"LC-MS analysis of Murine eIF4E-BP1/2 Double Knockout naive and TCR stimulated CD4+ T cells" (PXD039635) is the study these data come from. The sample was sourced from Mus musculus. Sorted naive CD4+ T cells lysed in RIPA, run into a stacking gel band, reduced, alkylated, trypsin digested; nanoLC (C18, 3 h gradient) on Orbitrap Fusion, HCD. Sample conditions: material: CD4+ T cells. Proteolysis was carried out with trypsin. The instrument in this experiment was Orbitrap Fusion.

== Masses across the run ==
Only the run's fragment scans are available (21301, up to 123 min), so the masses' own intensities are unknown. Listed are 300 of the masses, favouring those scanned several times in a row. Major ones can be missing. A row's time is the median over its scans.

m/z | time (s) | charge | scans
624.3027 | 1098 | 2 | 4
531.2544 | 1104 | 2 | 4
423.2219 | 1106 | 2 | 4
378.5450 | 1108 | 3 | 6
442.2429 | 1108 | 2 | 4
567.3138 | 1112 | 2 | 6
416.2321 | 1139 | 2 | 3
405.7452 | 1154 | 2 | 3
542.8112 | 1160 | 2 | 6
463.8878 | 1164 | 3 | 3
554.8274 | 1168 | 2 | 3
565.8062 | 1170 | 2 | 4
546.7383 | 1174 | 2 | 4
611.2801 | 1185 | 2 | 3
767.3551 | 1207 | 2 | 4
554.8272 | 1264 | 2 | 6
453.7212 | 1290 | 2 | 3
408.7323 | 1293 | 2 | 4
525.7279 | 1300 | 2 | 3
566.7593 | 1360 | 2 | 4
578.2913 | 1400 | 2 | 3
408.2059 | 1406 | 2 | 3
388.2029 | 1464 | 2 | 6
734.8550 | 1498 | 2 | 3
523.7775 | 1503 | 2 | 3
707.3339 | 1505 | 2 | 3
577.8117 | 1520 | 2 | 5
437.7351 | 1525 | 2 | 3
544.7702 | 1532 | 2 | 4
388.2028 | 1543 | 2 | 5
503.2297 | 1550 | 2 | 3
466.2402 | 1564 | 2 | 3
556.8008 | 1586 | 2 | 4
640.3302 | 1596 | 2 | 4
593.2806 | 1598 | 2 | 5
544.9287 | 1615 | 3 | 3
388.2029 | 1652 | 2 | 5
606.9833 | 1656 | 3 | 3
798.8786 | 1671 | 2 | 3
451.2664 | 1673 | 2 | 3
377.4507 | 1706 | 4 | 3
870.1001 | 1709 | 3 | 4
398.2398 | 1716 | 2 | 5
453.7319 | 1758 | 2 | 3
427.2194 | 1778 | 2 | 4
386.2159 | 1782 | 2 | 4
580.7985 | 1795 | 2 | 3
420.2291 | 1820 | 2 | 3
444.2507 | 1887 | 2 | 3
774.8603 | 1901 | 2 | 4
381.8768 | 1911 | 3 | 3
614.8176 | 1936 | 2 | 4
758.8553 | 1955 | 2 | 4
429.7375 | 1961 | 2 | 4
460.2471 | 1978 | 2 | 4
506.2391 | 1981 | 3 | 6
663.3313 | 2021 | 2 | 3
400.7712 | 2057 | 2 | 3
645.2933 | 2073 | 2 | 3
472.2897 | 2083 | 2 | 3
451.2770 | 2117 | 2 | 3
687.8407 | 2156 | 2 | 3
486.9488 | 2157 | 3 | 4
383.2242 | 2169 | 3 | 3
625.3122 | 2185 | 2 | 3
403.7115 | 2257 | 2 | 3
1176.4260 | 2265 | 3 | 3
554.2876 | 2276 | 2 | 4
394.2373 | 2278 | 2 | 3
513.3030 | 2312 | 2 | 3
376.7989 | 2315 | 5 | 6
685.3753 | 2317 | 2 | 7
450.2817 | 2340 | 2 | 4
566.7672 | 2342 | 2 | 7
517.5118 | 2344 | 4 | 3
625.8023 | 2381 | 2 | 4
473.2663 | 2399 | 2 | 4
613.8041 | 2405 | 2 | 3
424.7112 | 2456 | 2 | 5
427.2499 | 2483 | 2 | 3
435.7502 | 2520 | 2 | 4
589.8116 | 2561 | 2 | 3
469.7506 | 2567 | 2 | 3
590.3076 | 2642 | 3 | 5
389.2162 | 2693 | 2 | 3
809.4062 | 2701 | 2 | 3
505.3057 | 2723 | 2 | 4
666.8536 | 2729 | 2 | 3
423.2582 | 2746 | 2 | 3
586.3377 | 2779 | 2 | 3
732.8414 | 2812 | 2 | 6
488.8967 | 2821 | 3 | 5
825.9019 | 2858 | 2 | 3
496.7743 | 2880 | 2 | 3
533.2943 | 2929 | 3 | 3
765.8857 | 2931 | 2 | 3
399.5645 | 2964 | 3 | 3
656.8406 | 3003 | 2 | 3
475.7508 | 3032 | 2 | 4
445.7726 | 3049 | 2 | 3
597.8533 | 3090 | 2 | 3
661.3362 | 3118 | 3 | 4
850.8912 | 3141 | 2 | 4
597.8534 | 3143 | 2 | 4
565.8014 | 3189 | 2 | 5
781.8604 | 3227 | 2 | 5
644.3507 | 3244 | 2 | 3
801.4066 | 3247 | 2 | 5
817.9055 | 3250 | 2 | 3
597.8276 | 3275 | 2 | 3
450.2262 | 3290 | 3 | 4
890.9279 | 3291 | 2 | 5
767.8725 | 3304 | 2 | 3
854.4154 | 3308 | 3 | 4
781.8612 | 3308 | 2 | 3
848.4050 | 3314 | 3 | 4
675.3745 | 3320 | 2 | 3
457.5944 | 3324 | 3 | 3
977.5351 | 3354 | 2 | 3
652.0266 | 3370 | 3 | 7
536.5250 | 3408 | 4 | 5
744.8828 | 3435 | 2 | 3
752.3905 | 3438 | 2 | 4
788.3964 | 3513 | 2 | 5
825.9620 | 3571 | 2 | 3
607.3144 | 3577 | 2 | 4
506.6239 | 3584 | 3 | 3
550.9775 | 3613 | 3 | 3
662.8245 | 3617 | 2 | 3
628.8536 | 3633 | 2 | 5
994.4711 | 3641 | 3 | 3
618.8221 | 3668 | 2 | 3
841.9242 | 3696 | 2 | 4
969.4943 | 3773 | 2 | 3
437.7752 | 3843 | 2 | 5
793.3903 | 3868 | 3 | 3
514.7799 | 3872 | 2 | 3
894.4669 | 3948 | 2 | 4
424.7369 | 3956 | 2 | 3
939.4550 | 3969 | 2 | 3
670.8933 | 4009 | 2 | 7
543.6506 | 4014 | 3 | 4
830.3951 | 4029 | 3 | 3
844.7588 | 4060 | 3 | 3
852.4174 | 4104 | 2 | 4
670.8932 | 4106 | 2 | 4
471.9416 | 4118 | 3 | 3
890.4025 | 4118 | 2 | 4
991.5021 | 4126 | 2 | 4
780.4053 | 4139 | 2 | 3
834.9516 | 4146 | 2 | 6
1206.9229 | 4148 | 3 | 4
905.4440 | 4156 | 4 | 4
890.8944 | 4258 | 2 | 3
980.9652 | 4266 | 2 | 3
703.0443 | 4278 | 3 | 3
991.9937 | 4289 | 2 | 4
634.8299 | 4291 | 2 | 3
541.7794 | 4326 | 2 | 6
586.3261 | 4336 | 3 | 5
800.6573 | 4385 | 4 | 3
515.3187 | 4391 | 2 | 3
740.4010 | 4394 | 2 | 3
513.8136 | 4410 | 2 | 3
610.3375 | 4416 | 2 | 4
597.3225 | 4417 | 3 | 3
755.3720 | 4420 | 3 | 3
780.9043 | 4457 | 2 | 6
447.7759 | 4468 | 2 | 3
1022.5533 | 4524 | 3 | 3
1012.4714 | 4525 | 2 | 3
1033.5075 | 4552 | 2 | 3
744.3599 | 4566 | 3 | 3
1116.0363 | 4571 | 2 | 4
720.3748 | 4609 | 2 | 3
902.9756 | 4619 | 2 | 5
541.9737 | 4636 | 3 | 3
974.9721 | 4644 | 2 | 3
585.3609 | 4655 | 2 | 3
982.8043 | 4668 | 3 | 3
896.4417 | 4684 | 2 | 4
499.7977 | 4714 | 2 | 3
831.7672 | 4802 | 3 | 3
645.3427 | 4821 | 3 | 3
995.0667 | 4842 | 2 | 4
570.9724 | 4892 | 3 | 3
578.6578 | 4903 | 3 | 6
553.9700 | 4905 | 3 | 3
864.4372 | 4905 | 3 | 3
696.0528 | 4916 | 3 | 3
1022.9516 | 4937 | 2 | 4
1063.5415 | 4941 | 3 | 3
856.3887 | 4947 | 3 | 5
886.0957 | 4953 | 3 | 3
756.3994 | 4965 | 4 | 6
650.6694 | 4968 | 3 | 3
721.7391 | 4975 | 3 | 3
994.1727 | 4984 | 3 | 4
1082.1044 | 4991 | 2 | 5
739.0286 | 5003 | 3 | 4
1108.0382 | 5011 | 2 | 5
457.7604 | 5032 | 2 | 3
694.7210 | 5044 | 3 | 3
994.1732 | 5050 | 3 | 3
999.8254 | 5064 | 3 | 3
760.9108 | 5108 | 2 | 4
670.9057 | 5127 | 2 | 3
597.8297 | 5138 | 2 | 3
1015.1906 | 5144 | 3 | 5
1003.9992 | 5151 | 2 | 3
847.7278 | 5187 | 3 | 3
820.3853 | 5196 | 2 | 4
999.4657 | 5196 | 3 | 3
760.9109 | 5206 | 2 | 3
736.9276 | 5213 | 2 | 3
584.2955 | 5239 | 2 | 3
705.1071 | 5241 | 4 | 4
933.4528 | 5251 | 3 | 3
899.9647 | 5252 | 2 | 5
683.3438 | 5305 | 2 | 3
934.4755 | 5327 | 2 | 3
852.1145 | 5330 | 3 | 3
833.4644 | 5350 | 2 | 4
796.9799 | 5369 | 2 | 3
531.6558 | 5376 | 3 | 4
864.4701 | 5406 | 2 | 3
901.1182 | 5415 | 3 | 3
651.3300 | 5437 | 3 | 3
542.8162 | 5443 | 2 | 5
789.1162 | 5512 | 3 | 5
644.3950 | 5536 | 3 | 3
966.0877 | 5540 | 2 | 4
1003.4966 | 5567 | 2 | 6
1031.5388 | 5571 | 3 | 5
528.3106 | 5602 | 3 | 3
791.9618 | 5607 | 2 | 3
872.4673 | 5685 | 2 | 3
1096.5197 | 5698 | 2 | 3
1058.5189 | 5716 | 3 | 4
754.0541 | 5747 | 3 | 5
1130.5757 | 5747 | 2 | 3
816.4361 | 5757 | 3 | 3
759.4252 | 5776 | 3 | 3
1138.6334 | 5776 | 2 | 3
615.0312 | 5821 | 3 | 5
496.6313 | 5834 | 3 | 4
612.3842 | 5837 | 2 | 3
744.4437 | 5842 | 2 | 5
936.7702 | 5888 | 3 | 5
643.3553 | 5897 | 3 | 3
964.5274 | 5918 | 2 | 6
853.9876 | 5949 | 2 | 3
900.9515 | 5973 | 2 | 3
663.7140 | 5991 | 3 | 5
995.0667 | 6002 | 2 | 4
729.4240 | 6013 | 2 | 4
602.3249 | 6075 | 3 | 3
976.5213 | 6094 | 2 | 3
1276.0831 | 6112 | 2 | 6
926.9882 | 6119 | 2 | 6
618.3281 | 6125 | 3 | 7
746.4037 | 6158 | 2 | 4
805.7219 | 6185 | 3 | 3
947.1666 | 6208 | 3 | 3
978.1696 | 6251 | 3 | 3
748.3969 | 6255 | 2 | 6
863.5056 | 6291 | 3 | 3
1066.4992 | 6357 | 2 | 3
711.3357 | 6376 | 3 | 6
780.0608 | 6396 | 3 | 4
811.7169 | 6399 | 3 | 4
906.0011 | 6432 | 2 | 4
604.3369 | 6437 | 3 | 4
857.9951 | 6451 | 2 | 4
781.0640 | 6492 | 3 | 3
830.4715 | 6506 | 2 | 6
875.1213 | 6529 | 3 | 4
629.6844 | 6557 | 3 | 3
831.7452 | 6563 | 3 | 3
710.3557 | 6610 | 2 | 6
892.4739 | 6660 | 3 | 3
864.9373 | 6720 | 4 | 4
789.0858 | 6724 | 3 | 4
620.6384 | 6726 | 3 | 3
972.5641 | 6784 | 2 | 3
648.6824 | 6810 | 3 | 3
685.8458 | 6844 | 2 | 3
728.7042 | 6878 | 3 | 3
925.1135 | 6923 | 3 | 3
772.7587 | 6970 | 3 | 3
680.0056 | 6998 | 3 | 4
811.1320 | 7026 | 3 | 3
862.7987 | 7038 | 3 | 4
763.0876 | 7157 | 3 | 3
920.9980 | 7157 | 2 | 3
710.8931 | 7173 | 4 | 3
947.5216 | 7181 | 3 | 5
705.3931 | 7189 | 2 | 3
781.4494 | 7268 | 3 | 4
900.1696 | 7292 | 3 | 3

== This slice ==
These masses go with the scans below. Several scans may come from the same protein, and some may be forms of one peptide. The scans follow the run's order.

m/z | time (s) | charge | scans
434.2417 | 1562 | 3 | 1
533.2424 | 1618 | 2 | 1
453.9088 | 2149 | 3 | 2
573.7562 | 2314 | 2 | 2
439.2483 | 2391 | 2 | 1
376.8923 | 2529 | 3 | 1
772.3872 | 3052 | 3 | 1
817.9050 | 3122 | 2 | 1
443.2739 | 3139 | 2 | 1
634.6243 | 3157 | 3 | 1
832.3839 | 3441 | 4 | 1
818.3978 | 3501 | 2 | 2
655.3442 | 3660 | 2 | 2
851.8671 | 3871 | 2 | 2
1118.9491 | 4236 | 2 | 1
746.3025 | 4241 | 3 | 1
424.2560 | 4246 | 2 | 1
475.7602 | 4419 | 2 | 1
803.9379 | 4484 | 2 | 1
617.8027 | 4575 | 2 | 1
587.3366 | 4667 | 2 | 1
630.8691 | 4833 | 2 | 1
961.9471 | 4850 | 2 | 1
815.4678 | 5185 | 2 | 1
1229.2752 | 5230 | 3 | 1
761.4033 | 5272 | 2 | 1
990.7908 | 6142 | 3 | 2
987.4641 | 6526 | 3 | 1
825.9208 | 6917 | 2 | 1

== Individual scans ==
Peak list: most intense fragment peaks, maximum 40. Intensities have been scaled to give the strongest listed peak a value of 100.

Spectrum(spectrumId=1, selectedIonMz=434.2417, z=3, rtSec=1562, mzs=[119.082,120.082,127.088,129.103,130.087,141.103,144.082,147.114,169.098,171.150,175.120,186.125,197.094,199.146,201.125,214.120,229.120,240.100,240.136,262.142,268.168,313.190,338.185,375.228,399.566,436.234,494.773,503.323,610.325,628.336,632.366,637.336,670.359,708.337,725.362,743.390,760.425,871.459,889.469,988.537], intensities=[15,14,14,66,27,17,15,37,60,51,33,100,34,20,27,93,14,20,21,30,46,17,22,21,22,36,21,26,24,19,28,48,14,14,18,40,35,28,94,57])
Fragment assignments: 129.103 = y1-H2O | 130.087 = y1-NH3 | 147.114 = y1 | 171.150 = VV-CO internal | 186.125 = a2 | 197.094 = b2-NH3 | 199.146 = VV internal | 201.125 = VE-CO internal | 214.120 = b2 | 229.120 = VE internal | 262.142 = y2 | 313.190 = b3 | 375.228 = y3 | 436.234 = y7-H2O++ | 494.773 = y8++ | 503.323 = y4 | 632.366 = y5 | 760.425 = y6 | 871.459 = y7-H2O | 889.469 = y7 | 988.537 = y8
First choice: VNVVEQEKIDK
Estimated confidence: 99%

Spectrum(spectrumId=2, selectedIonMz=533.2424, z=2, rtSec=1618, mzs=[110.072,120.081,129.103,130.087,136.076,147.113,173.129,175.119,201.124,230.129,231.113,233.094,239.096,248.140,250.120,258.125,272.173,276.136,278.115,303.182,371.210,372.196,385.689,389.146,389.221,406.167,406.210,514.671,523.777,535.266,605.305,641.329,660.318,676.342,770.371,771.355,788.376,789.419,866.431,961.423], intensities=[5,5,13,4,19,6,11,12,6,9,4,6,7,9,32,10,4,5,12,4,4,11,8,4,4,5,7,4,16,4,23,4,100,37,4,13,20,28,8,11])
Fragment assignments: 136.076 = imm. Y | 175.119 = y1 | 250.120 = a2 | 278.115 = b2 | 303.182 = y2 | 389.146 = b3-NH3 | 406.167 = b3 | 660.318 = y5 | 771.355 = y6-NH3 | 788.376 = y6
First choice: NYQPC(+58.01)VQR
Estimated confidence: 99%

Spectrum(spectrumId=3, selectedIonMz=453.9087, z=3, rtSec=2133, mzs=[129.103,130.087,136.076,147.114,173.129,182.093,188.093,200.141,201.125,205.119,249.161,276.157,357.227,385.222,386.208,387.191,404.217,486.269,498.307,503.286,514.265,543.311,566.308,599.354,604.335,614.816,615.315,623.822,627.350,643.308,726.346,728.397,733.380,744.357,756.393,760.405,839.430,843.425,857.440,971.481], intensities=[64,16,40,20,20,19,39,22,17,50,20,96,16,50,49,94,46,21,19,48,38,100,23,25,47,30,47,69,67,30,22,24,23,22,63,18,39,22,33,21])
Fragment assignments: 129.103 = y1-H2O | 130.087 = y1-NH3 | 147.114 = y1 | 357.227 = RLS internal | 386.208 = y3-H2O | 387.191 = y3-NH3 | 404.217 = y3 | 486.269 = ERLS internal | 503.286 = y4 | 599.354 = b5 | 614.816 = y10-H2O++ | 623.822 = y10++ | 728.397 = b6 | 839.430 = b7-H2O | 857.440 = b7
First choice: LERLSEEVEQK
Estimated confidence: 95%

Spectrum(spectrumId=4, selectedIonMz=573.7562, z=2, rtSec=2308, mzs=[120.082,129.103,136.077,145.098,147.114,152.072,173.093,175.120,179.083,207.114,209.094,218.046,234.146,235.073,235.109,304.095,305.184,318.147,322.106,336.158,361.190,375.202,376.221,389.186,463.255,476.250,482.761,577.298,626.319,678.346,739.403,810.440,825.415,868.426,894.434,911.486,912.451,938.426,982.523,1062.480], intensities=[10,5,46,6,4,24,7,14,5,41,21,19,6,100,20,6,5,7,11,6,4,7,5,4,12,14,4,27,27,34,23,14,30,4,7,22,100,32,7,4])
Fragment assignments: 120.082 = imm. F | 175.120 = y1 | 207.114 = a2 | 235.109 = b2
First choice: SFSFTADSER
Estimated confidence: 60%
Could also be: anything else, probability 40%
Likely interfering peptide: YATALYSAASK/2 at m/z 573.30, with 147.114 = y1 | 234.146 = y2 | 305.184 = y3 | 336.158 = b3 | 376.221 = y4 | 463.255 = y5 | 626.319 = y6 | 739.403 = y7 | 810.440 = y8 | 911.486 = y9 | 912.451 = b9 | 982.523 = y10

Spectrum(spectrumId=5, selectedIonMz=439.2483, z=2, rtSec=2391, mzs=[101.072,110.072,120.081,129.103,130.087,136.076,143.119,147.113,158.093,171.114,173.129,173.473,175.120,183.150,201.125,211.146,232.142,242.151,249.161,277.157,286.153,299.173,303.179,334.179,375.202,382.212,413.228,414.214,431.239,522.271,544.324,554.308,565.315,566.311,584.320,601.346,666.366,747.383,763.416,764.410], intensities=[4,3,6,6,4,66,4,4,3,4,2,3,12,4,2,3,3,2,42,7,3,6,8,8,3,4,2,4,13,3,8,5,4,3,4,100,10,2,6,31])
Fragment assignments: 101.072 = imm. Q | 136.076 = imm. Y | 143.119 = GL-CO internal | 158.093 = y1-NH3 | 171.114 = GL internal | 175.120 = y1 | 232.142 = y2 | 242.151 = LQ internal | 249.161 = a2 | 277.157 = b2 | 286.153 = y3-NH3 | 299.173 = GLQ internal | 303.179 = y3 | 334.179 = b3 | 413.228 = y4-H2O | 414.214 = y4-NH3 | 431.239 = y4 | 544.324 = y5 | 584.320 = y6-NH3 | 601.346 = y6 | 747.383 = y7-NH3 | 764.410 = y7
First choice: LYGLQAGR
Estimated confidence: 99%

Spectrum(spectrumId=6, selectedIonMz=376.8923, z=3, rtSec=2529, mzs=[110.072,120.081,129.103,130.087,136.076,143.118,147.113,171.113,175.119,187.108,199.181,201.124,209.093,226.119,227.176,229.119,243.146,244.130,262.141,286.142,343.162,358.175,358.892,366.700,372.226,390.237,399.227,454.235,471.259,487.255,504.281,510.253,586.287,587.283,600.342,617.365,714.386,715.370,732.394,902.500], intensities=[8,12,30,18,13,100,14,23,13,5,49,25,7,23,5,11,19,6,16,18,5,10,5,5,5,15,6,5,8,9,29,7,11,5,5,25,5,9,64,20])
Fragment assignments: 129.103 = y1-H2O | 130.087 = y1-NH3 | 143.118 = IG-CO internal | 147.113 = y1 | 171.113 = IG internal | 187.108 = y3-NH3++ | 199.181 = a2 | 201.124 = ID-CO internal | 227.176 = b2 | 229.119 = ID internal | 243.146 = NK internal | 244.130 = y2-H2O | 262.141 = y2 | 286.142 = GID internal | 343.162 = DIN internal | 358.175 = NKD internal | 366.700 = y6++ | 372.226 = y3-H2O | 390.237 = y3 | 399.227 = IGID internal | 471.259 = DINK internal | 487.255 = y4-NH3 | 504.281 = y4 | 600.342 = y5-NH3 | 617.365 = y5 | 714.386 = y6-H2O | 715.370 = y6-NH3 | 732.394 = y6 | 902.500 = y8
First choice: IIGIDINKDK
Estimated confidence: 98%

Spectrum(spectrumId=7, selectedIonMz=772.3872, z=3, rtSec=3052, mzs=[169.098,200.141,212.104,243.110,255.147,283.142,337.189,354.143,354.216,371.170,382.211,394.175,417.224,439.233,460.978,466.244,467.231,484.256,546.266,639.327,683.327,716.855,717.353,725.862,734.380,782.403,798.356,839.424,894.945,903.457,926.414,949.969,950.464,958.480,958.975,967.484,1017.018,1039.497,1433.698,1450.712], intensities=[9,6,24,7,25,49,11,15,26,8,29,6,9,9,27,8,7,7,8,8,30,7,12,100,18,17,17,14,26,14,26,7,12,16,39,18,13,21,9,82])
Fragment assignments: 169.098 = PA internal | 212.104 = b3 | 243.110 = QN internal | 255.147 = a4 | 283.142 = b4 | 354.216 = a5 | 371.170 = QQN internal | 382.211 = b5 | 417.224 = y3 | 484.256 = QQNI internal | 546.266 = y4 | 683.327 = y5 | 716.855 = y12-H2O++ | 717.353 = y12-NH3++ | 725.862 = y12++ | 734.380 = y19+++ | 782.403 = y13++ | 798.356 = y6 | 839.424 = y14++ | 894.945 = y15-NH3++ | 903.457 = y15++ | 926.414 = y7 | 949.969 = b18++ | 950.464 = b18++ isotope | 958.480 = y16-H2O++ | 958.975 = y16-NH3++ | 967.484 = y16++ | 1017.018 = y17++ | 1039.497 = y8 | 1433.698 = y12-NH3 | 1450.712 = y12
First choice: GGPAVQQNIPSNLLQDHENQR
Estimated confidence: 99%

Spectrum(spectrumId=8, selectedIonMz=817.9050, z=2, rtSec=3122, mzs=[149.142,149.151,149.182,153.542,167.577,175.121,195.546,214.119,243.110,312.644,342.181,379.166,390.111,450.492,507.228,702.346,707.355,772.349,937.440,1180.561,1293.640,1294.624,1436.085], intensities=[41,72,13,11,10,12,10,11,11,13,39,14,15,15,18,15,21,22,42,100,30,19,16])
Fragment assignments: 214.119 = b2 | 243.110 = NQ internal | 342.181 = b3 | 379.166 = y3 | 507.228 = y4 | 702.346 = y13-H2O++ | 707.355 = y6 | 937.440 = y8 | 1180.561 = y11 | 1293.640 = y12
First choice: VNQIGSVTESLQAC(+58.01)K
Estimated confidence: 60%
Could also be: VNQIGSVTESIQAC(+58.01)K, probability 30%

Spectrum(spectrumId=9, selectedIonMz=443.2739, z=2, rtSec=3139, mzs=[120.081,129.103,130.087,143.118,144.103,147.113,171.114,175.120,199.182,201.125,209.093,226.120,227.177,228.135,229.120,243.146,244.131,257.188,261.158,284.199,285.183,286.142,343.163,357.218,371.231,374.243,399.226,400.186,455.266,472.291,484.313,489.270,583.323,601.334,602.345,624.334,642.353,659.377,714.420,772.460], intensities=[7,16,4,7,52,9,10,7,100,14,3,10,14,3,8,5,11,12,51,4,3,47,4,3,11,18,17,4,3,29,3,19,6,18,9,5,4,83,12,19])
Relative to scan 6, the neutral mass is about 243.12 Da lighter. The peaks in common include scan 6's b2 and y1. Moved by the same mass: scan 6's y4 to 261.158 (y2 here), y5 to 374.243 (y3 here), y6 to 489.270 (y4 here), y8 to 659.377 (y6 here).
Fragment assignments: 129.103 = y1-H2O | 130.087 = y1-NH3 | 143.118 = IG-CO internal | 147.113 = y1 | 171.114 = IG internal | 199.182 = a2 | 201.125 = ID-CO internal | 227.177 = b2 | 228.135 = IN internal | 229.120 = ID internal | 243.146 = y2-H2O | 244.131 = y2-NH3 | 261.158 = y2 | 284.199 = b3 | 286.142 = GID internal | 343.163 = DIN internal | 357.218 = y3-NH3 | 374.243 = y3 | 399.226 = IGID internal | 489.270 = y4 | 642.353 = y6-NH3 | 659.377 = y6 | 772.460 = y7
First choice: IIGIDINK
Estimated confidence: 99%

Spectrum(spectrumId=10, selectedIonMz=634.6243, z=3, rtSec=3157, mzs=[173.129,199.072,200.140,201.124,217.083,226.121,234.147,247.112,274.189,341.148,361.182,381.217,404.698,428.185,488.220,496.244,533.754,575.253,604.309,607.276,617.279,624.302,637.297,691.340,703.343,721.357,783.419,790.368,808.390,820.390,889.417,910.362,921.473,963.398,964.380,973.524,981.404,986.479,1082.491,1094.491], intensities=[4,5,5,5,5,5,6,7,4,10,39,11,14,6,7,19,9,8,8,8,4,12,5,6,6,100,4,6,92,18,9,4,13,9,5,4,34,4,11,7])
Fragment assignments: 173.129 = IS-CO internal | 199.072 = SE-H2O internal | 200.140 = b2 | 201.124 = IS internal | 217.083 = SE internal | 226.121 = PQ internal | 234.147 = y2 | 341.148 = PQD internal | 361.182 = y6++ | 381.217 = y3 | 404.698 = y7++ | 488.220 = PQDF internal | 496.244 = y4 | 575.253 = PQDFS internal | 604.309 = b6 | 607.276 = y5-NH3 | 624.302 = y5 | 691.340 = b7 | 703.343 = y6-H2O | 721.357 = y6 | 808.390 = y7 | 820.390 = b8 | 921.473 = y8 | 963.398 = b9-H2O | 964.380 = b9-NH3 | 981.404 = b9 | 1082.491 = y9 | 1094.491 = b10
First choice: AKEFGASEC(+58.01)ISPQDFSK
Estimated confidence: 99%

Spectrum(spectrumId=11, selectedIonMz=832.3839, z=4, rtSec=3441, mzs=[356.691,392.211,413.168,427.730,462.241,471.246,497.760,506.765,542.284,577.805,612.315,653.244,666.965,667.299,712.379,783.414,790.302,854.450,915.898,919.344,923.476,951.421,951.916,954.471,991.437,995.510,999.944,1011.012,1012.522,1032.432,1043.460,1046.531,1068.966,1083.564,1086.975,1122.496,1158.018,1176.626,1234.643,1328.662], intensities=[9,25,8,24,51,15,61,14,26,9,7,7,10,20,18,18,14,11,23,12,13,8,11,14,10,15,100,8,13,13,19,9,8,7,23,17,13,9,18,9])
Fragment assignments: 356.691 = b8++ | 392.211 = b9++ | 427.730 = b10++ | 462.241 = b11-H2O++ | 471.246 = b11++ | 497.760 = b12-H2O++ | 506.765 = b12++ | 542.284 = b13++ | 577.805 = b14++ | 612.315 = b15-H2O++ | 653.244 = y5 | 666.965 = y19+++ | 667.299 = y19+++ isotope | 712.379 = b8 | 783.414 = b9 | 790.302 = y6 | 854.450 = b10 | 915.898 = y17++ | 919.344 = y7 | 923.476 = b11-H2O | 951.421 = y18++ | 951.916 = y18++ isotope | 991.437 = y19-NH3++ | 999.944 = y19++ | 1012.522 = b12 | 1032.432 = y8 | 1043.460 = y20++ | 1083.564 = b13 | 1086.975 = y21++ | 1122.496 = y22++ | 1158.018 = y23++ | 1328.662 = b16
First choice: RPAASSAAAASAAASSPAGGGGEAQELLEHC(+58.01)GVC(+58.01)R
Estimated confidence: 90%

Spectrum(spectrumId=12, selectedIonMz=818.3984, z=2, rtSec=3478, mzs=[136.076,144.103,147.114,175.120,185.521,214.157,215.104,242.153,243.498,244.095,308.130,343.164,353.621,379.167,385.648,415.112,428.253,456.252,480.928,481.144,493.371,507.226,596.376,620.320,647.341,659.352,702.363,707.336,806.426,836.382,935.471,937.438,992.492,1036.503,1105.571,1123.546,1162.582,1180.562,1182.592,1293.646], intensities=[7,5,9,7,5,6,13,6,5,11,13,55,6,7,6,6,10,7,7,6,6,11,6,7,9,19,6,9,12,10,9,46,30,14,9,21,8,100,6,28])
Fragment assignments: 147.114 = y1 | 214.157 = QI-CO internal | 215.104 = b2 | 242.153 = QI internal | 244.095 = N(+0.98)Q internal | 308.130 = y2 | 343.164 = b3 | 379.167 = y3 | 428.253 = a4 | 456.252 = b4 | 507.226 = y4 | 620.320 = y5 | 707.336 = y6 | 836.382 = y7 | 937.438 = y8 | 1036.503 = y9 | 1123.546 = y10 | 1180.562 = y11 | 1293.646 = y12
First choice: VN(+0.98)QIGSVTESLQAC(+58.01)K
Estimated confidence: 50%
Could also be: VN(+0.98)QIGSVTESIQAC(+58.01)K, probability 50%

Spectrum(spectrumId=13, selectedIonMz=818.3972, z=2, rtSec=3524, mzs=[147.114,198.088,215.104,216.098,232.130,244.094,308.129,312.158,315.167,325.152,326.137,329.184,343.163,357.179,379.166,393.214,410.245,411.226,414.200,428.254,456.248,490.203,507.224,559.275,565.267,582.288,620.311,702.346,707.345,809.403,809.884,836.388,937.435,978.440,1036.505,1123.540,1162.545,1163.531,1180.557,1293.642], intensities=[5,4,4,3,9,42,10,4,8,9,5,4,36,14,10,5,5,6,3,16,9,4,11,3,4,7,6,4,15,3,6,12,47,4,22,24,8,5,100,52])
Fragment assignments: 147.114 = y1 | 215.104 = b2 | 216.098 = N(+0.98)Q-CO internal | 244.094 = N(+0.98)Q internal | 308.129 = y2 | 315.167 = a3 | 325.152 = b3-H2O | 326.137 = b3-NH3 | 329.184 = SLQ internal | 343.163 = b3 | 357.179 = N(+0.98)QI internal | 379.166 = y3 | 414.200 = N(+0.98)QIG internal | 428.254 = a4 | 456.248 = b4 | 490.203 = y4-NH3 | 507.224 = y4 | 582.288 = b6-H2O | 620.311 = y5 | 702.346 = y13-H2O++ | 707.345 = y6 | 809.403 = precursor-H2O++ | 809.884 = precursor-NH3++ | 836.388 = y7 | 937.435 = y8 | 1036.505 = y9 | 1123.540 = y10 | 1162.545 = y11-H2O | 1163.531 = y11-NH3 | 1180.557 = y11 | 1293.642 = y12
First choice: VN(+0.98)QIGSVTESLQAC(+58.01)K
Estimated confidence: 50%
Could also be: VN(+0.98)QIGSVTESIQAC(+58.01)K, probability 50%

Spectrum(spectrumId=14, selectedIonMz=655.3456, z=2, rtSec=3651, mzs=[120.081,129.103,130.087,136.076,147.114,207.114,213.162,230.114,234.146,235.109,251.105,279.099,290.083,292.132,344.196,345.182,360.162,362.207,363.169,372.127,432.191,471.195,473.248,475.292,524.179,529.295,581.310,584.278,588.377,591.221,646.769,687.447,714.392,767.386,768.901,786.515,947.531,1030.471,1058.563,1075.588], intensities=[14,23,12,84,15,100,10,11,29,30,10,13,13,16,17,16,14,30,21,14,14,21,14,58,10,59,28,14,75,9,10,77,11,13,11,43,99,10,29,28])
Fragment assignments: 129.103 = y1-H2O | 130.087 = y1-NH3 | 136.076 = imm. Y | 147.114 = y1 | 207.114 = a2 | 213.162 = VL internal | 234.146 = y2 | 235.109 = b2 | 290.083 = QC(+58.01) internal | 292.132 = YQ internal | 344.196 = y3-H2O | 345.182 = y3-NH3 | 360.162 = C(+58.01)VV internal | 362.207 = y3 | 363.169 = b3 | 473.248 = C(+58.01)VVL internal | 475.292 = y4 | 529.295 = y9-H2O++ | 588.377 = y5 | 687.447 = y6 | 786.515 = y7 | 947.531 = y8 | 1058.563 = y9-NH3 | 1075.588 = y9
First choice: AYQC(+58.01)VVLLQSK
Estimated confidence: 99%

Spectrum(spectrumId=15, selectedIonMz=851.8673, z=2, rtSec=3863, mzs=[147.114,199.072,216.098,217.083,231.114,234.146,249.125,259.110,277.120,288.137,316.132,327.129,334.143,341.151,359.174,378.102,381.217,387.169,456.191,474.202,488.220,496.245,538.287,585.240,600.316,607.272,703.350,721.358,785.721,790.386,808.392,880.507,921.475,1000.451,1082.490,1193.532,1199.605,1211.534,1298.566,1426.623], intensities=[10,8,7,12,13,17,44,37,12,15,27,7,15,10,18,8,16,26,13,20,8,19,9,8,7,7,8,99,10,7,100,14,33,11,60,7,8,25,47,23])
Against scan 10, this peptide measures about 199.13 Da lighter. Shared peaks include that scan's y2, y3, y4, y6, y7, y8 and y9.
Fragment assignments: 147.114 = y1 | 199.072 = SE-H2O internal | 216.098 = GAS internal | 217.083 = SE internal | 234.146 = y2 | 249.125 = a2 | 259.110 = b2-H2O | 277.120 = b2 | 316.132 = b3-H2O | 334.143 = b3 | 341.151 = PQD internal | 378.102 = SEC(+58.01) internal | 381.217 = y3 | 387.169 = b4-H2O | 474.202 = b5-H2O | 488.220 = PQDF internal | 496.245 = y4 | 607.272 = y5-NH3 | 703.350 = y6-H2O | 721.358 = y6 | 790.386 = y7-H2O | 808.392 = y7 | 921.475 = y8 | 1082.490 = y9 | 1193.532 = y10-H2O | 1211.534 = y10 | 1298.566 = y11 | 1426.623 = y13
First choice: EFGASEC(+58.01)ISPQDFSK
Estimated confidence: 99%

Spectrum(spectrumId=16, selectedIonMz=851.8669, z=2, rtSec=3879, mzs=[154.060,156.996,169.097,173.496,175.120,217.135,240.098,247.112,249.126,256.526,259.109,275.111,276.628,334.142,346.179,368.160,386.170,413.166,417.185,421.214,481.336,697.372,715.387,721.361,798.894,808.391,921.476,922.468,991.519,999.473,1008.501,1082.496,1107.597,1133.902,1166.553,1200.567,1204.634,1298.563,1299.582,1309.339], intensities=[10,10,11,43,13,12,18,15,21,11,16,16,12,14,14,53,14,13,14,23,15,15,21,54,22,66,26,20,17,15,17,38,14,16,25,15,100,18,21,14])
The same precursor as scan 15 and at about the same time. The peaks in common include that scan's b3, y6, y7, y8, y9 and y11.
Fragment assignments: 249.126 = a2 | 259.109 = b2-H2O | 334.142 = b3 | 721.361 = y6 | 808.391 = y7 | 921.476 = y8 | 1082.496 = y9 | 1298.563 = y11
First choice: EFGASEC(+58.01)ISPQDFSK
Estimated confidence: 90%

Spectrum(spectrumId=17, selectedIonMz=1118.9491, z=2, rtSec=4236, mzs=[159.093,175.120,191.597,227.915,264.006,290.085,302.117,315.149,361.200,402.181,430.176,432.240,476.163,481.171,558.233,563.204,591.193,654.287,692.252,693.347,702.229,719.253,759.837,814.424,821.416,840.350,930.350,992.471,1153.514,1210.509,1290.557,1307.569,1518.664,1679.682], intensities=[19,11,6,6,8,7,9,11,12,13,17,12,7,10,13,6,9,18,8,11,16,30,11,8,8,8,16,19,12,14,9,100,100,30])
Fragment assignments: 159.093 = imm. W | 175.120 = y1 | 290.085 = QC(+58.01) internal | 302.117 = DW internal | 315.149 = WQ internal | 361.200 = y2 | 402.181 = a4 | 430.176 = b4 | 432.240 = y3 | 476.163 = WQC(+58.01) internal | 558.233 = b5 | 591.193 = DWQC(+58.01) internal | 654.287 = y11++ | 693.347 = y5 | 702.229 = b6-NH3 | 719.253 = b6 | 759.837 = y13++ | 821.416 = y6 | 840.350 = y14++ | 930.350 = b8 | 992.471 = y8 | 1210.509 = y10 | 1290.557 = y11-NH3 | 1307.569 = y11 | 1518.664 = y13 | 1679.682 = y14
First choice: AGDWQC(+58.01)PNPGC(+58.01)GNQNFAWR
Estimated confidence: 99%

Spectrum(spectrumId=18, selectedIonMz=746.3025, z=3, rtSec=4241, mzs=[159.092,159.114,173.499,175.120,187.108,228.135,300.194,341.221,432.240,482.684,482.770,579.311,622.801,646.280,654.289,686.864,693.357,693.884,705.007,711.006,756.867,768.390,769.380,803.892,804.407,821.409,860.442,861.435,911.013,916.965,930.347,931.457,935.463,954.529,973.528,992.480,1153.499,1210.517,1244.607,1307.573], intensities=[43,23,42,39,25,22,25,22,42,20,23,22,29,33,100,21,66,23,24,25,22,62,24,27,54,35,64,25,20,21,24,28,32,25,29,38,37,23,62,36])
The same neutral mass as scan 17, at another charge and at about the same time. Shared peaks include scan 17's y1, y3, y5, y6, y8, y10, y11 and y11++.
Fragment assignments: 159.092 = imm. W | 175.120 = y1 | 432.240 = y3 | 579.311 = y4 | 654.289 = y11++ | 693.357 = y5 | 821.409 = y6 | 930.347 = b8 | 935.463 = y7 | 992.480 = y8 | 1153.499 = y9 | 1210.517 = y10 | 1307.573 = y11
First choice: AGDWQC(+58.01)PNPGC(+58.01)GNQNFAWR
Estimated confidence: 99%

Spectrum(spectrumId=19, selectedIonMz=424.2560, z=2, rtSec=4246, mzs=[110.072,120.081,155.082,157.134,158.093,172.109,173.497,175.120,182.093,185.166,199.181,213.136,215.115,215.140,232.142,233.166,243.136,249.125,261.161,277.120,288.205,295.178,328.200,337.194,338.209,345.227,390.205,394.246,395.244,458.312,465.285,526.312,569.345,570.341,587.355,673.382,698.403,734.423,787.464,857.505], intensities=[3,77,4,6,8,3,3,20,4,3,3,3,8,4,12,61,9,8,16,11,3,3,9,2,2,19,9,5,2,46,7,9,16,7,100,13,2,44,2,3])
Fragment assignments: 120.081 = imm. F | 158.093 = y1-NH3 | 175.120 = y1 | 215.115 = y2-NH3 | 215.140 = EL-CO internal | 232.142 = y2 | 233.166 = a2 | 243.136 = EL internal | 249.125 = FE-CO internal | 261.161 = b2 | 277.120 = FE internal | 328.200 = y3-NH3 | 345.227 = y3 | 390.205 = b3 | 458.312 = y4 | 569.345 = y5-H2O | 587.355 = y5 | 734.423 = y6
First choice: LFELLGR
Estimated confidence: 99%

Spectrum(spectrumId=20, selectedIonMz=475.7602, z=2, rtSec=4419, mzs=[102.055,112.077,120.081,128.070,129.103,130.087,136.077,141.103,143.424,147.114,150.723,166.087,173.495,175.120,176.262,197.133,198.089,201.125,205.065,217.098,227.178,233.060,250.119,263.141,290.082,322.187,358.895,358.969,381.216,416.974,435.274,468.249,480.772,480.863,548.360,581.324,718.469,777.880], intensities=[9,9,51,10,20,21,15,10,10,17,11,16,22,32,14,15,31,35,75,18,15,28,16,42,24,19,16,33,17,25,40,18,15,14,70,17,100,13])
Fragment assignments: 120.081 = imm. F | 175.120 = y1 | 205.065 = a2 | 227.178 = LI internal | 233.060 = b2 | 290.082 = b3 | 322.187 = y2 | 435.274 = y3 | 548.360 = y4 | 718.469 = y6
First choice: AC(+58.01)GLIIFR
Estimated confidence: 99%

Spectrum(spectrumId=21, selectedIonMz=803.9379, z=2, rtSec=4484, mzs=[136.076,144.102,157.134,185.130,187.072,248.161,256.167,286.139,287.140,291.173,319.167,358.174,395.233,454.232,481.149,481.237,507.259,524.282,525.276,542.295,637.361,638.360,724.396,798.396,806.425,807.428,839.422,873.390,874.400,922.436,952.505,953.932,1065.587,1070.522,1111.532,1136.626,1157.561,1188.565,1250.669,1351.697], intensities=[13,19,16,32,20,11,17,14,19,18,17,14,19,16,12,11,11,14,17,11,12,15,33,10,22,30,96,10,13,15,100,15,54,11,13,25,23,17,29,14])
Fragment assignments: 524.282 = b5-H2O | 525.276 = b5-NH3 | 542.295 = b5 | 1065.587 = b10
First choice: KQVEGVPDLVHVMR
Estimated confidence: 50%
Could also be: LPFPSGAEILRHGGR, probability 5%; anything else, probability 45%

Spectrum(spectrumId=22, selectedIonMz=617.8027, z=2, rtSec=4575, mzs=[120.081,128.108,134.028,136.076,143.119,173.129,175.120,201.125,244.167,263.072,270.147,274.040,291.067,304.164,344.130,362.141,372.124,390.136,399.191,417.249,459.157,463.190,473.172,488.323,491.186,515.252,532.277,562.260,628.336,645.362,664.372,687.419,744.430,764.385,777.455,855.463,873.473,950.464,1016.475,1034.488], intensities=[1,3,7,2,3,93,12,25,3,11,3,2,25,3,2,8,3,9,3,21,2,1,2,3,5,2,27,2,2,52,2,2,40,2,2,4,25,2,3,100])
Fragment assignments: 173.129 = a2 | 175.120 = y1 | 201.125 = b2 | 263.072 = C(+58.01)E-CO internal | 291.067 = C(+58.01)E internal | 304.164 = y2 | 344.130 = b3-H2O | 362.141 = b3 | 372.124 = C(+58.01)EV-H2O internal | 390.136 = C(+58.01)EV internal | 417.249 = y3 | 463.190 = a4 | 473.172 = b4-H2O | 491.186 = b4 | 515.252 = y4-NH3 | 532.277 = y4 | 628.336 = y5-NH3 | 645.362 = y5 | 744.430 = y6 | 855.463 = y7-H2O | 873.473 = y7 | 1016.475 = y8-H2O | 1034.488 = y8
First choice: SIC(+58.01)EVLDLER
Estimated confidence: 99%

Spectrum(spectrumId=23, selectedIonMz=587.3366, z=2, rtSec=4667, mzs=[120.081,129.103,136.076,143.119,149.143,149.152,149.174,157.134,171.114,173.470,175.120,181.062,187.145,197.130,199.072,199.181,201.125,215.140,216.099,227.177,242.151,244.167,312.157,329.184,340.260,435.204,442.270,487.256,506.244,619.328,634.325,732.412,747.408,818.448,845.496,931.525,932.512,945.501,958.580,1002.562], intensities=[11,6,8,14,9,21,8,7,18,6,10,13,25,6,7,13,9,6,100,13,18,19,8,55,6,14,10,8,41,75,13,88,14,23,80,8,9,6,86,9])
Fragment assignments: 175.120 = y1 | 199.072 = b2-NH3 | 199.181 = LL-CO internal | 216.099 = b2 | 227.177 = LL internal | 242.151 = QL internal | 312.157 = b3-NH3 | 329.184 = b3 | 340.260 = LLL internal | 435.204 = y3 | 442.270 = b4 | 506.244 = y4 | 619.328 = y5 | 732.412 = y6 | 845.496 = y7 | 958.580 = y8
First choice: SQLLLLAC(+58.01)VR
Estimated confidence: 99%

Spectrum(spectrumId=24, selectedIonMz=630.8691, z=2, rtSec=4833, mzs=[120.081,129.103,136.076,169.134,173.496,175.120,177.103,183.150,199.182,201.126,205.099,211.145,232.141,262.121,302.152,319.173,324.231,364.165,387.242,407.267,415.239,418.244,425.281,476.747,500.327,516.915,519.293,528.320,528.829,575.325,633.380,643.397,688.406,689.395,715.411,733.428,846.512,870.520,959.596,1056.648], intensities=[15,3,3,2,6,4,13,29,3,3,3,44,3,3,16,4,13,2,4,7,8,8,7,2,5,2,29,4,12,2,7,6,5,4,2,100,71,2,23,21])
Fragment assignments: 120.081 = imm. F | 175.120 = y1 | 177.103 = a2 | 183.150 = PL-CO internal | 201.126 = TV internal | 205.099 = b2 | 211.145 = PL internal | 232.141 = y2 | 302.152 = b3 | 319.173 = y3 | 324.231 = PLI internal | 387.242 = a4 | 415.239 = b4 | 418.244 = y4 | 425.281 = PLIT internal | 500.327 = a5 | 519.293 = y5 | 528.320 = b5 | 528.829 = y10++ | 715.411 = y7-H2O | 733.428 = y7 | 846.512 = y8 | 959.596 = y9 | 1056.648 = y10
First choice: GFPLITITVSGR
Estimated confidence: 99%

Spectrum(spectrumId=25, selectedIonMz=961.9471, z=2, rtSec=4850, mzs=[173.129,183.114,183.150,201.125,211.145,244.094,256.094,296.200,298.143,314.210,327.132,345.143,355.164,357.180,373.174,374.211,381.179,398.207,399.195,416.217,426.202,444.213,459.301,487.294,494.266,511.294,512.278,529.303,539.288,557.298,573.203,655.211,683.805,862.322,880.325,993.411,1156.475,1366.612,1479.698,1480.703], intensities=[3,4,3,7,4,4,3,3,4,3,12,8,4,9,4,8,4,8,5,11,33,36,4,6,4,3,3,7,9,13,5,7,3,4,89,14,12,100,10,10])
Fragment assignments: 173.129 = TV-CO internal | 183.114 = TV-H2O internal | 183.150 = IP-CO internal | 201.125 = TV internal | 211.145 = IP internal | 244.094 = b3 | 296.200 = TVI-H2O internal | 314.210 = TVI internal | 327.132 = b4-H2O | 345.143 = b4 | 373.174 = GDTV internal | 374.211 = PLY internal | 416.217 = a5 | 426.202 = b5-H2O | 444.213 = b5 | 487.294 = IPLY internal | 529.303 = a6 | 539.288 = b6-H2O | 557.298 = b6 | 573.203 = PQC(+58.01)GE internal | 655.211 = y5 | 683.805 = y11++ | 862.322 = y7-H2O | 880.325 = y7 | 993.411 = y8 | 1156.475 = y9 | 1366.612 = y11 | 1479.698 = y12 | 1480.703 = y12 isotope
First choice: AGDTVIPLYIPQC(+58.01)GEC(+58.01)K
Estimated confidence: 99%

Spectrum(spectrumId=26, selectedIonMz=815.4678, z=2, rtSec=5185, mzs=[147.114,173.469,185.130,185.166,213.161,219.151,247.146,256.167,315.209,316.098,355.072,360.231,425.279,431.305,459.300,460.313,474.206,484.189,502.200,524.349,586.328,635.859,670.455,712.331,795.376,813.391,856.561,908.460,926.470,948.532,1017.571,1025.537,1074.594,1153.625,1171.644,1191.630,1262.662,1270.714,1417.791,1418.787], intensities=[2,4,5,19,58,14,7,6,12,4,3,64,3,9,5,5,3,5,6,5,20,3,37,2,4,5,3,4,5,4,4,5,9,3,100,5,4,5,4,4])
Fragment assignments: 147.114 = y1 | 185.166 = a2 | 213.161 = b2 | 219.151 = VF-CO internal | 247.146 = VF internal | 316.098 = PGC(+58.01) internal | 360.231 = b3 | 425.279 = PLTI internal | 431.305 = a4 | 459.300 = b4 | 460.313 = y4 | 502.200 = PGC(+58.01)SV internal | 524.349 = PLTIV internal | 586.328 = y11++ | 635.859 = y12++ | 670.455 = y6 | 856.561 = y8 | 1017.571 = y9 | 1074.594 = y10 | 1153.625 = y11-H2O | 1171.644 = y11 | 1270.714 = y12 | 1417.791 = y13 | 1418.787 = y13 isotope
First choice: IVFVPGC(+58.01)SVPLTIVK
Estimated confidence: 99%
Likely interfering peptide: LAALADQWQFLVQK/2 at m/z 815.95, with 185.130 = b2 | 256.167 = b3 | 948.532 = y7 | 1191.630 = y9 | 1262.662 = y10

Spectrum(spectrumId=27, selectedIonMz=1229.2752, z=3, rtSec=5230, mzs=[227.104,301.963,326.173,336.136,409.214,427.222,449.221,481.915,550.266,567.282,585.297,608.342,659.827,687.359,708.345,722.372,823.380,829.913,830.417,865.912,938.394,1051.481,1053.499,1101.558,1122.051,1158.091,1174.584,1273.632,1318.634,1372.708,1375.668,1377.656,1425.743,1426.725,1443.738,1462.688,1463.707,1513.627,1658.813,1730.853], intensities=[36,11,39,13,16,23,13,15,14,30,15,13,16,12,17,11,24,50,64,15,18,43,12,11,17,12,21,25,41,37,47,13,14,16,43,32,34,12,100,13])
Fragment assignments: 227.104 = PE internal | 326.173 = PEV internal | 336.136 = y2 | 427.222 = PEVT internal | 449.221 = y3 | 550.266 = y4 | 659.827 = y12++ | 708.345 = y6 | 823.380 = y7 | 829.913 = y16++ | 830.417 = y16++ isotope | 938.394 = y8 | 1051.481 = y9 | 1122.051 = y22++ | 1174.584 = b13 | 1273.632 = b14 | 1318.634 = y12 | 1372.708 = b15 | 1375.668 = y13 | 1425.743 = b16-H2O | 1443.738 = b16 | 1462.688 = y14 | 1658.813 = y16
First choice: LASPSGSTSSGLEVVAPEVTSAPVSGPGILDDSATIC(+58.01)R
Estimated confidence: 90%

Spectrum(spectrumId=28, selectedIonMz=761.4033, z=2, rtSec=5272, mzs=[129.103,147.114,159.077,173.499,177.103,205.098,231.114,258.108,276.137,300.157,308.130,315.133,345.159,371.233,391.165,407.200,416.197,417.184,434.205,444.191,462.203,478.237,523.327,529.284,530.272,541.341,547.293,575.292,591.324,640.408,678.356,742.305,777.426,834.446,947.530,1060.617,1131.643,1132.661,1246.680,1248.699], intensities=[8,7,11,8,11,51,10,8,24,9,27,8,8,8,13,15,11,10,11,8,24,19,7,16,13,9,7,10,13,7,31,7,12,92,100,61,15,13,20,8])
Fragment assignments: 129.103 = y1-H2O | 147.114 = y1 | 177.103 = a2 | 205.098 = b2 | 258.108 = AN(+0.98)A internal | 276.137 = b3 | 300.157 = N(+0.98)AI internal | 308.130 = y2 | 315.133 = GAN(+0.98)A internal | 371.233 = VSLA internal | 391.165 = b4 | 407.200 = y3 | 434.205 = a5 | 444.191 = b5-H2O | 462.203 = b5 | 478.237 = y4 | 547.293 = a6 | 575.292 = b6 | 591.324 = y5 | 678.356 = y6 | 777.426 = y7 | 834.446 = y8 | 947.530 = y9 | 1060.617 = y10 | 1131.643 = y11 | 1246.680 = y12
First choice: FGAN(+0.98)AILGVSLAVC(+58.01)K
Estimated confidence: 99%

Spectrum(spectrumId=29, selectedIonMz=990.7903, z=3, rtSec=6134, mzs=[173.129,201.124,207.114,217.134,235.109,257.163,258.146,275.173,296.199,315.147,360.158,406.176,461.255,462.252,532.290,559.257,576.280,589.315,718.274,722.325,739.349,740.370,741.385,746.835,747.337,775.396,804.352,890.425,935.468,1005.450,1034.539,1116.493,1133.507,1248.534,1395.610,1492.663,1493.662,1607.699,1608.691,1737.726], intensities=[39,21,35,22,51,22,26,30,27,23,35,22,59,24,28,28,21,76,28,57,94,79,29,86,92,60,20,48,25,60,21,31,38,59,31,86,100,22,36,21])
Fragment assignments: 173.129 = SI-CO internal | 201.124 = SI internal | 207.114 = a2 | 235.109 = b2 | 257.163 = y2-H2O | 258.146 = y2-NH3 | 275.173 = y2 | 296.199 = PVV internal | 315.147 = WQ internal | 360.158 = DPF internal | 406.176 = QNY internal | 461.255 = y3 | 532.290 = y4 | 559.257 = b5-NH3 | 576.280 = b5 | 589.315 = y5 | 718.274 = PFDQDD internal | 722.325 = b6-NH3 | 739.349 = b6 | 746.835 = y12++ | 747.337 = y12++ isotope | 775.396 = y6 | 804.352 = y13++ | 890.425 = y7 | 935.468 = b8 | 1005.450 = y8 | 1034.539 = b9 | 1116.493 = y9-NH3 | 1133.507 = y9 | 1248.534 = y10 | 1395.610 = y11 | 1492.663 = y12 | 1493.662 = y12 isotope | 1607.699 = y13 | 1608.691 = y13 isotope
First choice: SFVQNYPVVSIEDPFDQDDWGAWQK
Estimated confidence: 99%

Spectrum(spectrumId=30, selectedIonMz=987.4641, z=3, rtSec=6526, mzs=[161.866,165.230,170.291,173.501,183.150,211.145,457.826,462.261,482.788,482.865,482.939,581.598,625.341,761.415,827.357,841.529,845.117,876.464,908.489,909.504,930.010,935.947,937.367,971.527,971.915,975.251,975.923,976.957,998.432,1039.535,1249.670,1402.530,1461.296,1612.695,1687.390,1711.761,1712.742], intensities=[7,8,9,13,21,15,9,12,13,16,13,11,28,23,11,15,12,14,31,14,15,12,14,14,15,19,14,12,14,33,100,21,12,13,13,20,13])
Fragment assignments: 625.341 = y11++ | 761.415 = y7 | 908.489 = y8 | 1039.535 = y9 | 1249.670 = y11 | 1402.530 = b12 | 1612.695 = b14 | 1711.761 = b15
First choice: DISVLQC(+58.01)HGDC(+58.01)DPLVPLMFGSLTVER
Estimated confidence: 60%
Could also be: anything else, probability 40%

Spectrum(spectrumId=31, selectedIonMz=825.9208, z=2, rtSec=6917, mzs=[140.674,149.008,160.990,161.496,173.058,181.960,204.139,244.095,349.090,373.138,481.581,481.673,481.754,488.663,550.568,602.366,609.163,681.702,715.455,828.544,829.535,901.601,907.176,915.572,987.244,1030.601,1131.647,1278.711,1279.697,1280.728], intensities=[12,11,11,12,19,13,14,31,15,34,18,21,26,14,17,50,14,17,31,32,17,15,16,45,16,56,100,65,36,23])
Fragment assignments: 373.138 = b3 | 1278.711 = y13
First choice: DEQSHVGAAPALRGSR
Estimated confidence: 60%
Could also be: anything else, probability 40%

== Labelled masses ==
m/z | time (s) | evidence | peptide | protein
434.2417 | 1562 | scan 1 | VNVVEQEKIDK | Eno1
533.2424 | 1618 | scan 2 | NYQPC(+58.01)VQR | Erap1
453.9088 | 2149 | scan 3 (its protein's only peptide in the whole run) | LERLSEEVEQK | Fbxo41 (rests on one peptide)
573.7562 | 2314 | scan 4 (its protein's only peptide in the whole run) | SFSFTADSER (uncertain) | Arap2, if the peptide is right (rests on one peptide)
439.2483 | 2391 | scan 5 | LYGLQAGR | Was
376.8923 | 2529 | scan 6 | IIGIDINKDK | Adh5 (or a close relative)
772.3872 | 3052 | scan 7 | GGPAVQQNIPSNLLQDHENQR | Was
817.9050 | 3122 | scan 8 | VNQIGSVTESLQAC(+58.01)K (I or L uncertain) | Eno1 (or a close relative)
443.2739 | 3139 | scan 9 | IIGIDINK | Adh5 (or a close relative)
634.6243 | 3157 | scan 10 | AKEFGASEC(+58.01)ISPQDFSK | Adh5
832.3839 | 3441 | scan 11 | RPAASSAAAASAAASSPAGGGGEAQELLEHC(+58.01)GVC(+58.01)R | Trim28
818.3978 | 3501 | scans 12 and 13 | VN(+0.98)QIGSVTESLQAC(+58.01)K (I or L uncertain) | Eno1 (or a close relative)
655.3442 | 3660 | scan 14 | AYQC(+58.01)VVLLQSK | Rars1
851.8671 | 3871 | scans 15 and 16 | EFGASEC(+58.01)ISPQDFSK | Adh5
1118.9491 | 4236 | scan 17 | AGDWQC(+58.01)PNPGC(+58.01)GNQNFAWR | Ewsr1
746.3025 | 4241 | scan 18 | AGDWQC(+58.01)PNPGC(+58.01)GNQNFAWR | Ewsr1
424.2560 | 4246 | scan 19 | LFELLGR | Was
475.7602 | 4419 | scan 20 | AC(+58.01)GLIIFR | Nudt2
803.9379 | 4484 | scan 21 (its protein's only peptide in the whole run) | KQVEGVPDLVHVMR (only a guess) | Ppm1a, if the peptide is right (rests on one peptide)
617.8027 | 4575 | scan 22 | SIC(+58.01)EVLDLER | Dek
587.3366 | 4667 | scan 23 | SQLLLLAC(+58.01)VR | Erap1
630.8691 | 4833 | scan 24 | GFPLITITVSGR | Erap1
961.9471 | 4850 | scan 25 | AGDTVIPLYIPQC(+58.01)GEC(+58.01)K | Adh5
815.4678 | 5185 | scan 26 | IVFVPGC(+58.01)SVPLTIVK | Rars1
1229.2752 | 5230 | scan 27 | LASPSGSTSSGLEVVAPEVTSAPVSGPGILDDSATIC(+58.01)R | Trim28
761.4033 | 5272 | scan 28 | FGAN(+0.98)AILGVSLAVC(+58.01)K | Eno1 (or a close relative)
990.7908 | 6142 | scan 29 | SFVQNYPVVSIEDPFDQDDWGAWQK | Eno1
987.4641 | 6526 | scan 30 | DISVLQC(+58.01)HGDC(+58.01)DPLVPLMFGSLTVER (uncertain) | Lypla1, if the peptide is right
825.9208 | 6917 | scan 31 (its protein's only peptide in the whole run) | DEQSHVGAAPALRGSR (uncertain) | Cracdl, if the peptide is right (rests on one peptide)

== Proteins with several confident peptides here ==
- Scans 1, 8, 12, 13, 28 and 29: 4 peptides of Alpha-enolase (Eno1, P17182). These scans cover residues 82-92, 106-120, 282-306 and 344-358 of its 434 residues. 2 of the peptides could also come from a close relative.
- Scans 2, 23 and 24: 3 peptides of Endoplasmic reticulum aminopeptidase 1 (Erap1, Q9EQH2). These scans cover residues 518-529 and 718-735 of its 930 residues.
- Scans 5, 7 and 19: 3 peptides of Actin nucleation-promoting factor WAS (Was, P70315). These scans cover residues 16-43 and 89-96 of its 520 residues.
- Scans 6, 9, 10, 15, 16 and 25: 5 peptides of Alcohol dehydrogenase class-3 (Adh5, P28474). These scans cover residues 85-101, 219-228 and 232-248 of its 374 residues. 2 of the peptides could also come from a close relative.
- Scans 11 and 27: 2 peptides of Transcription intermediary factor 1-beta (Trim28, Q62318). These scans cover residues 36-70 and 592-629 of its 834 residues.
- Scans 14 and 26: 2 peptides of Arginine--tRNA ligase, cytoplasmic (Rars1, Q9D0I9). These scans cover residues 290-300 and 363-377 of its 660 residues.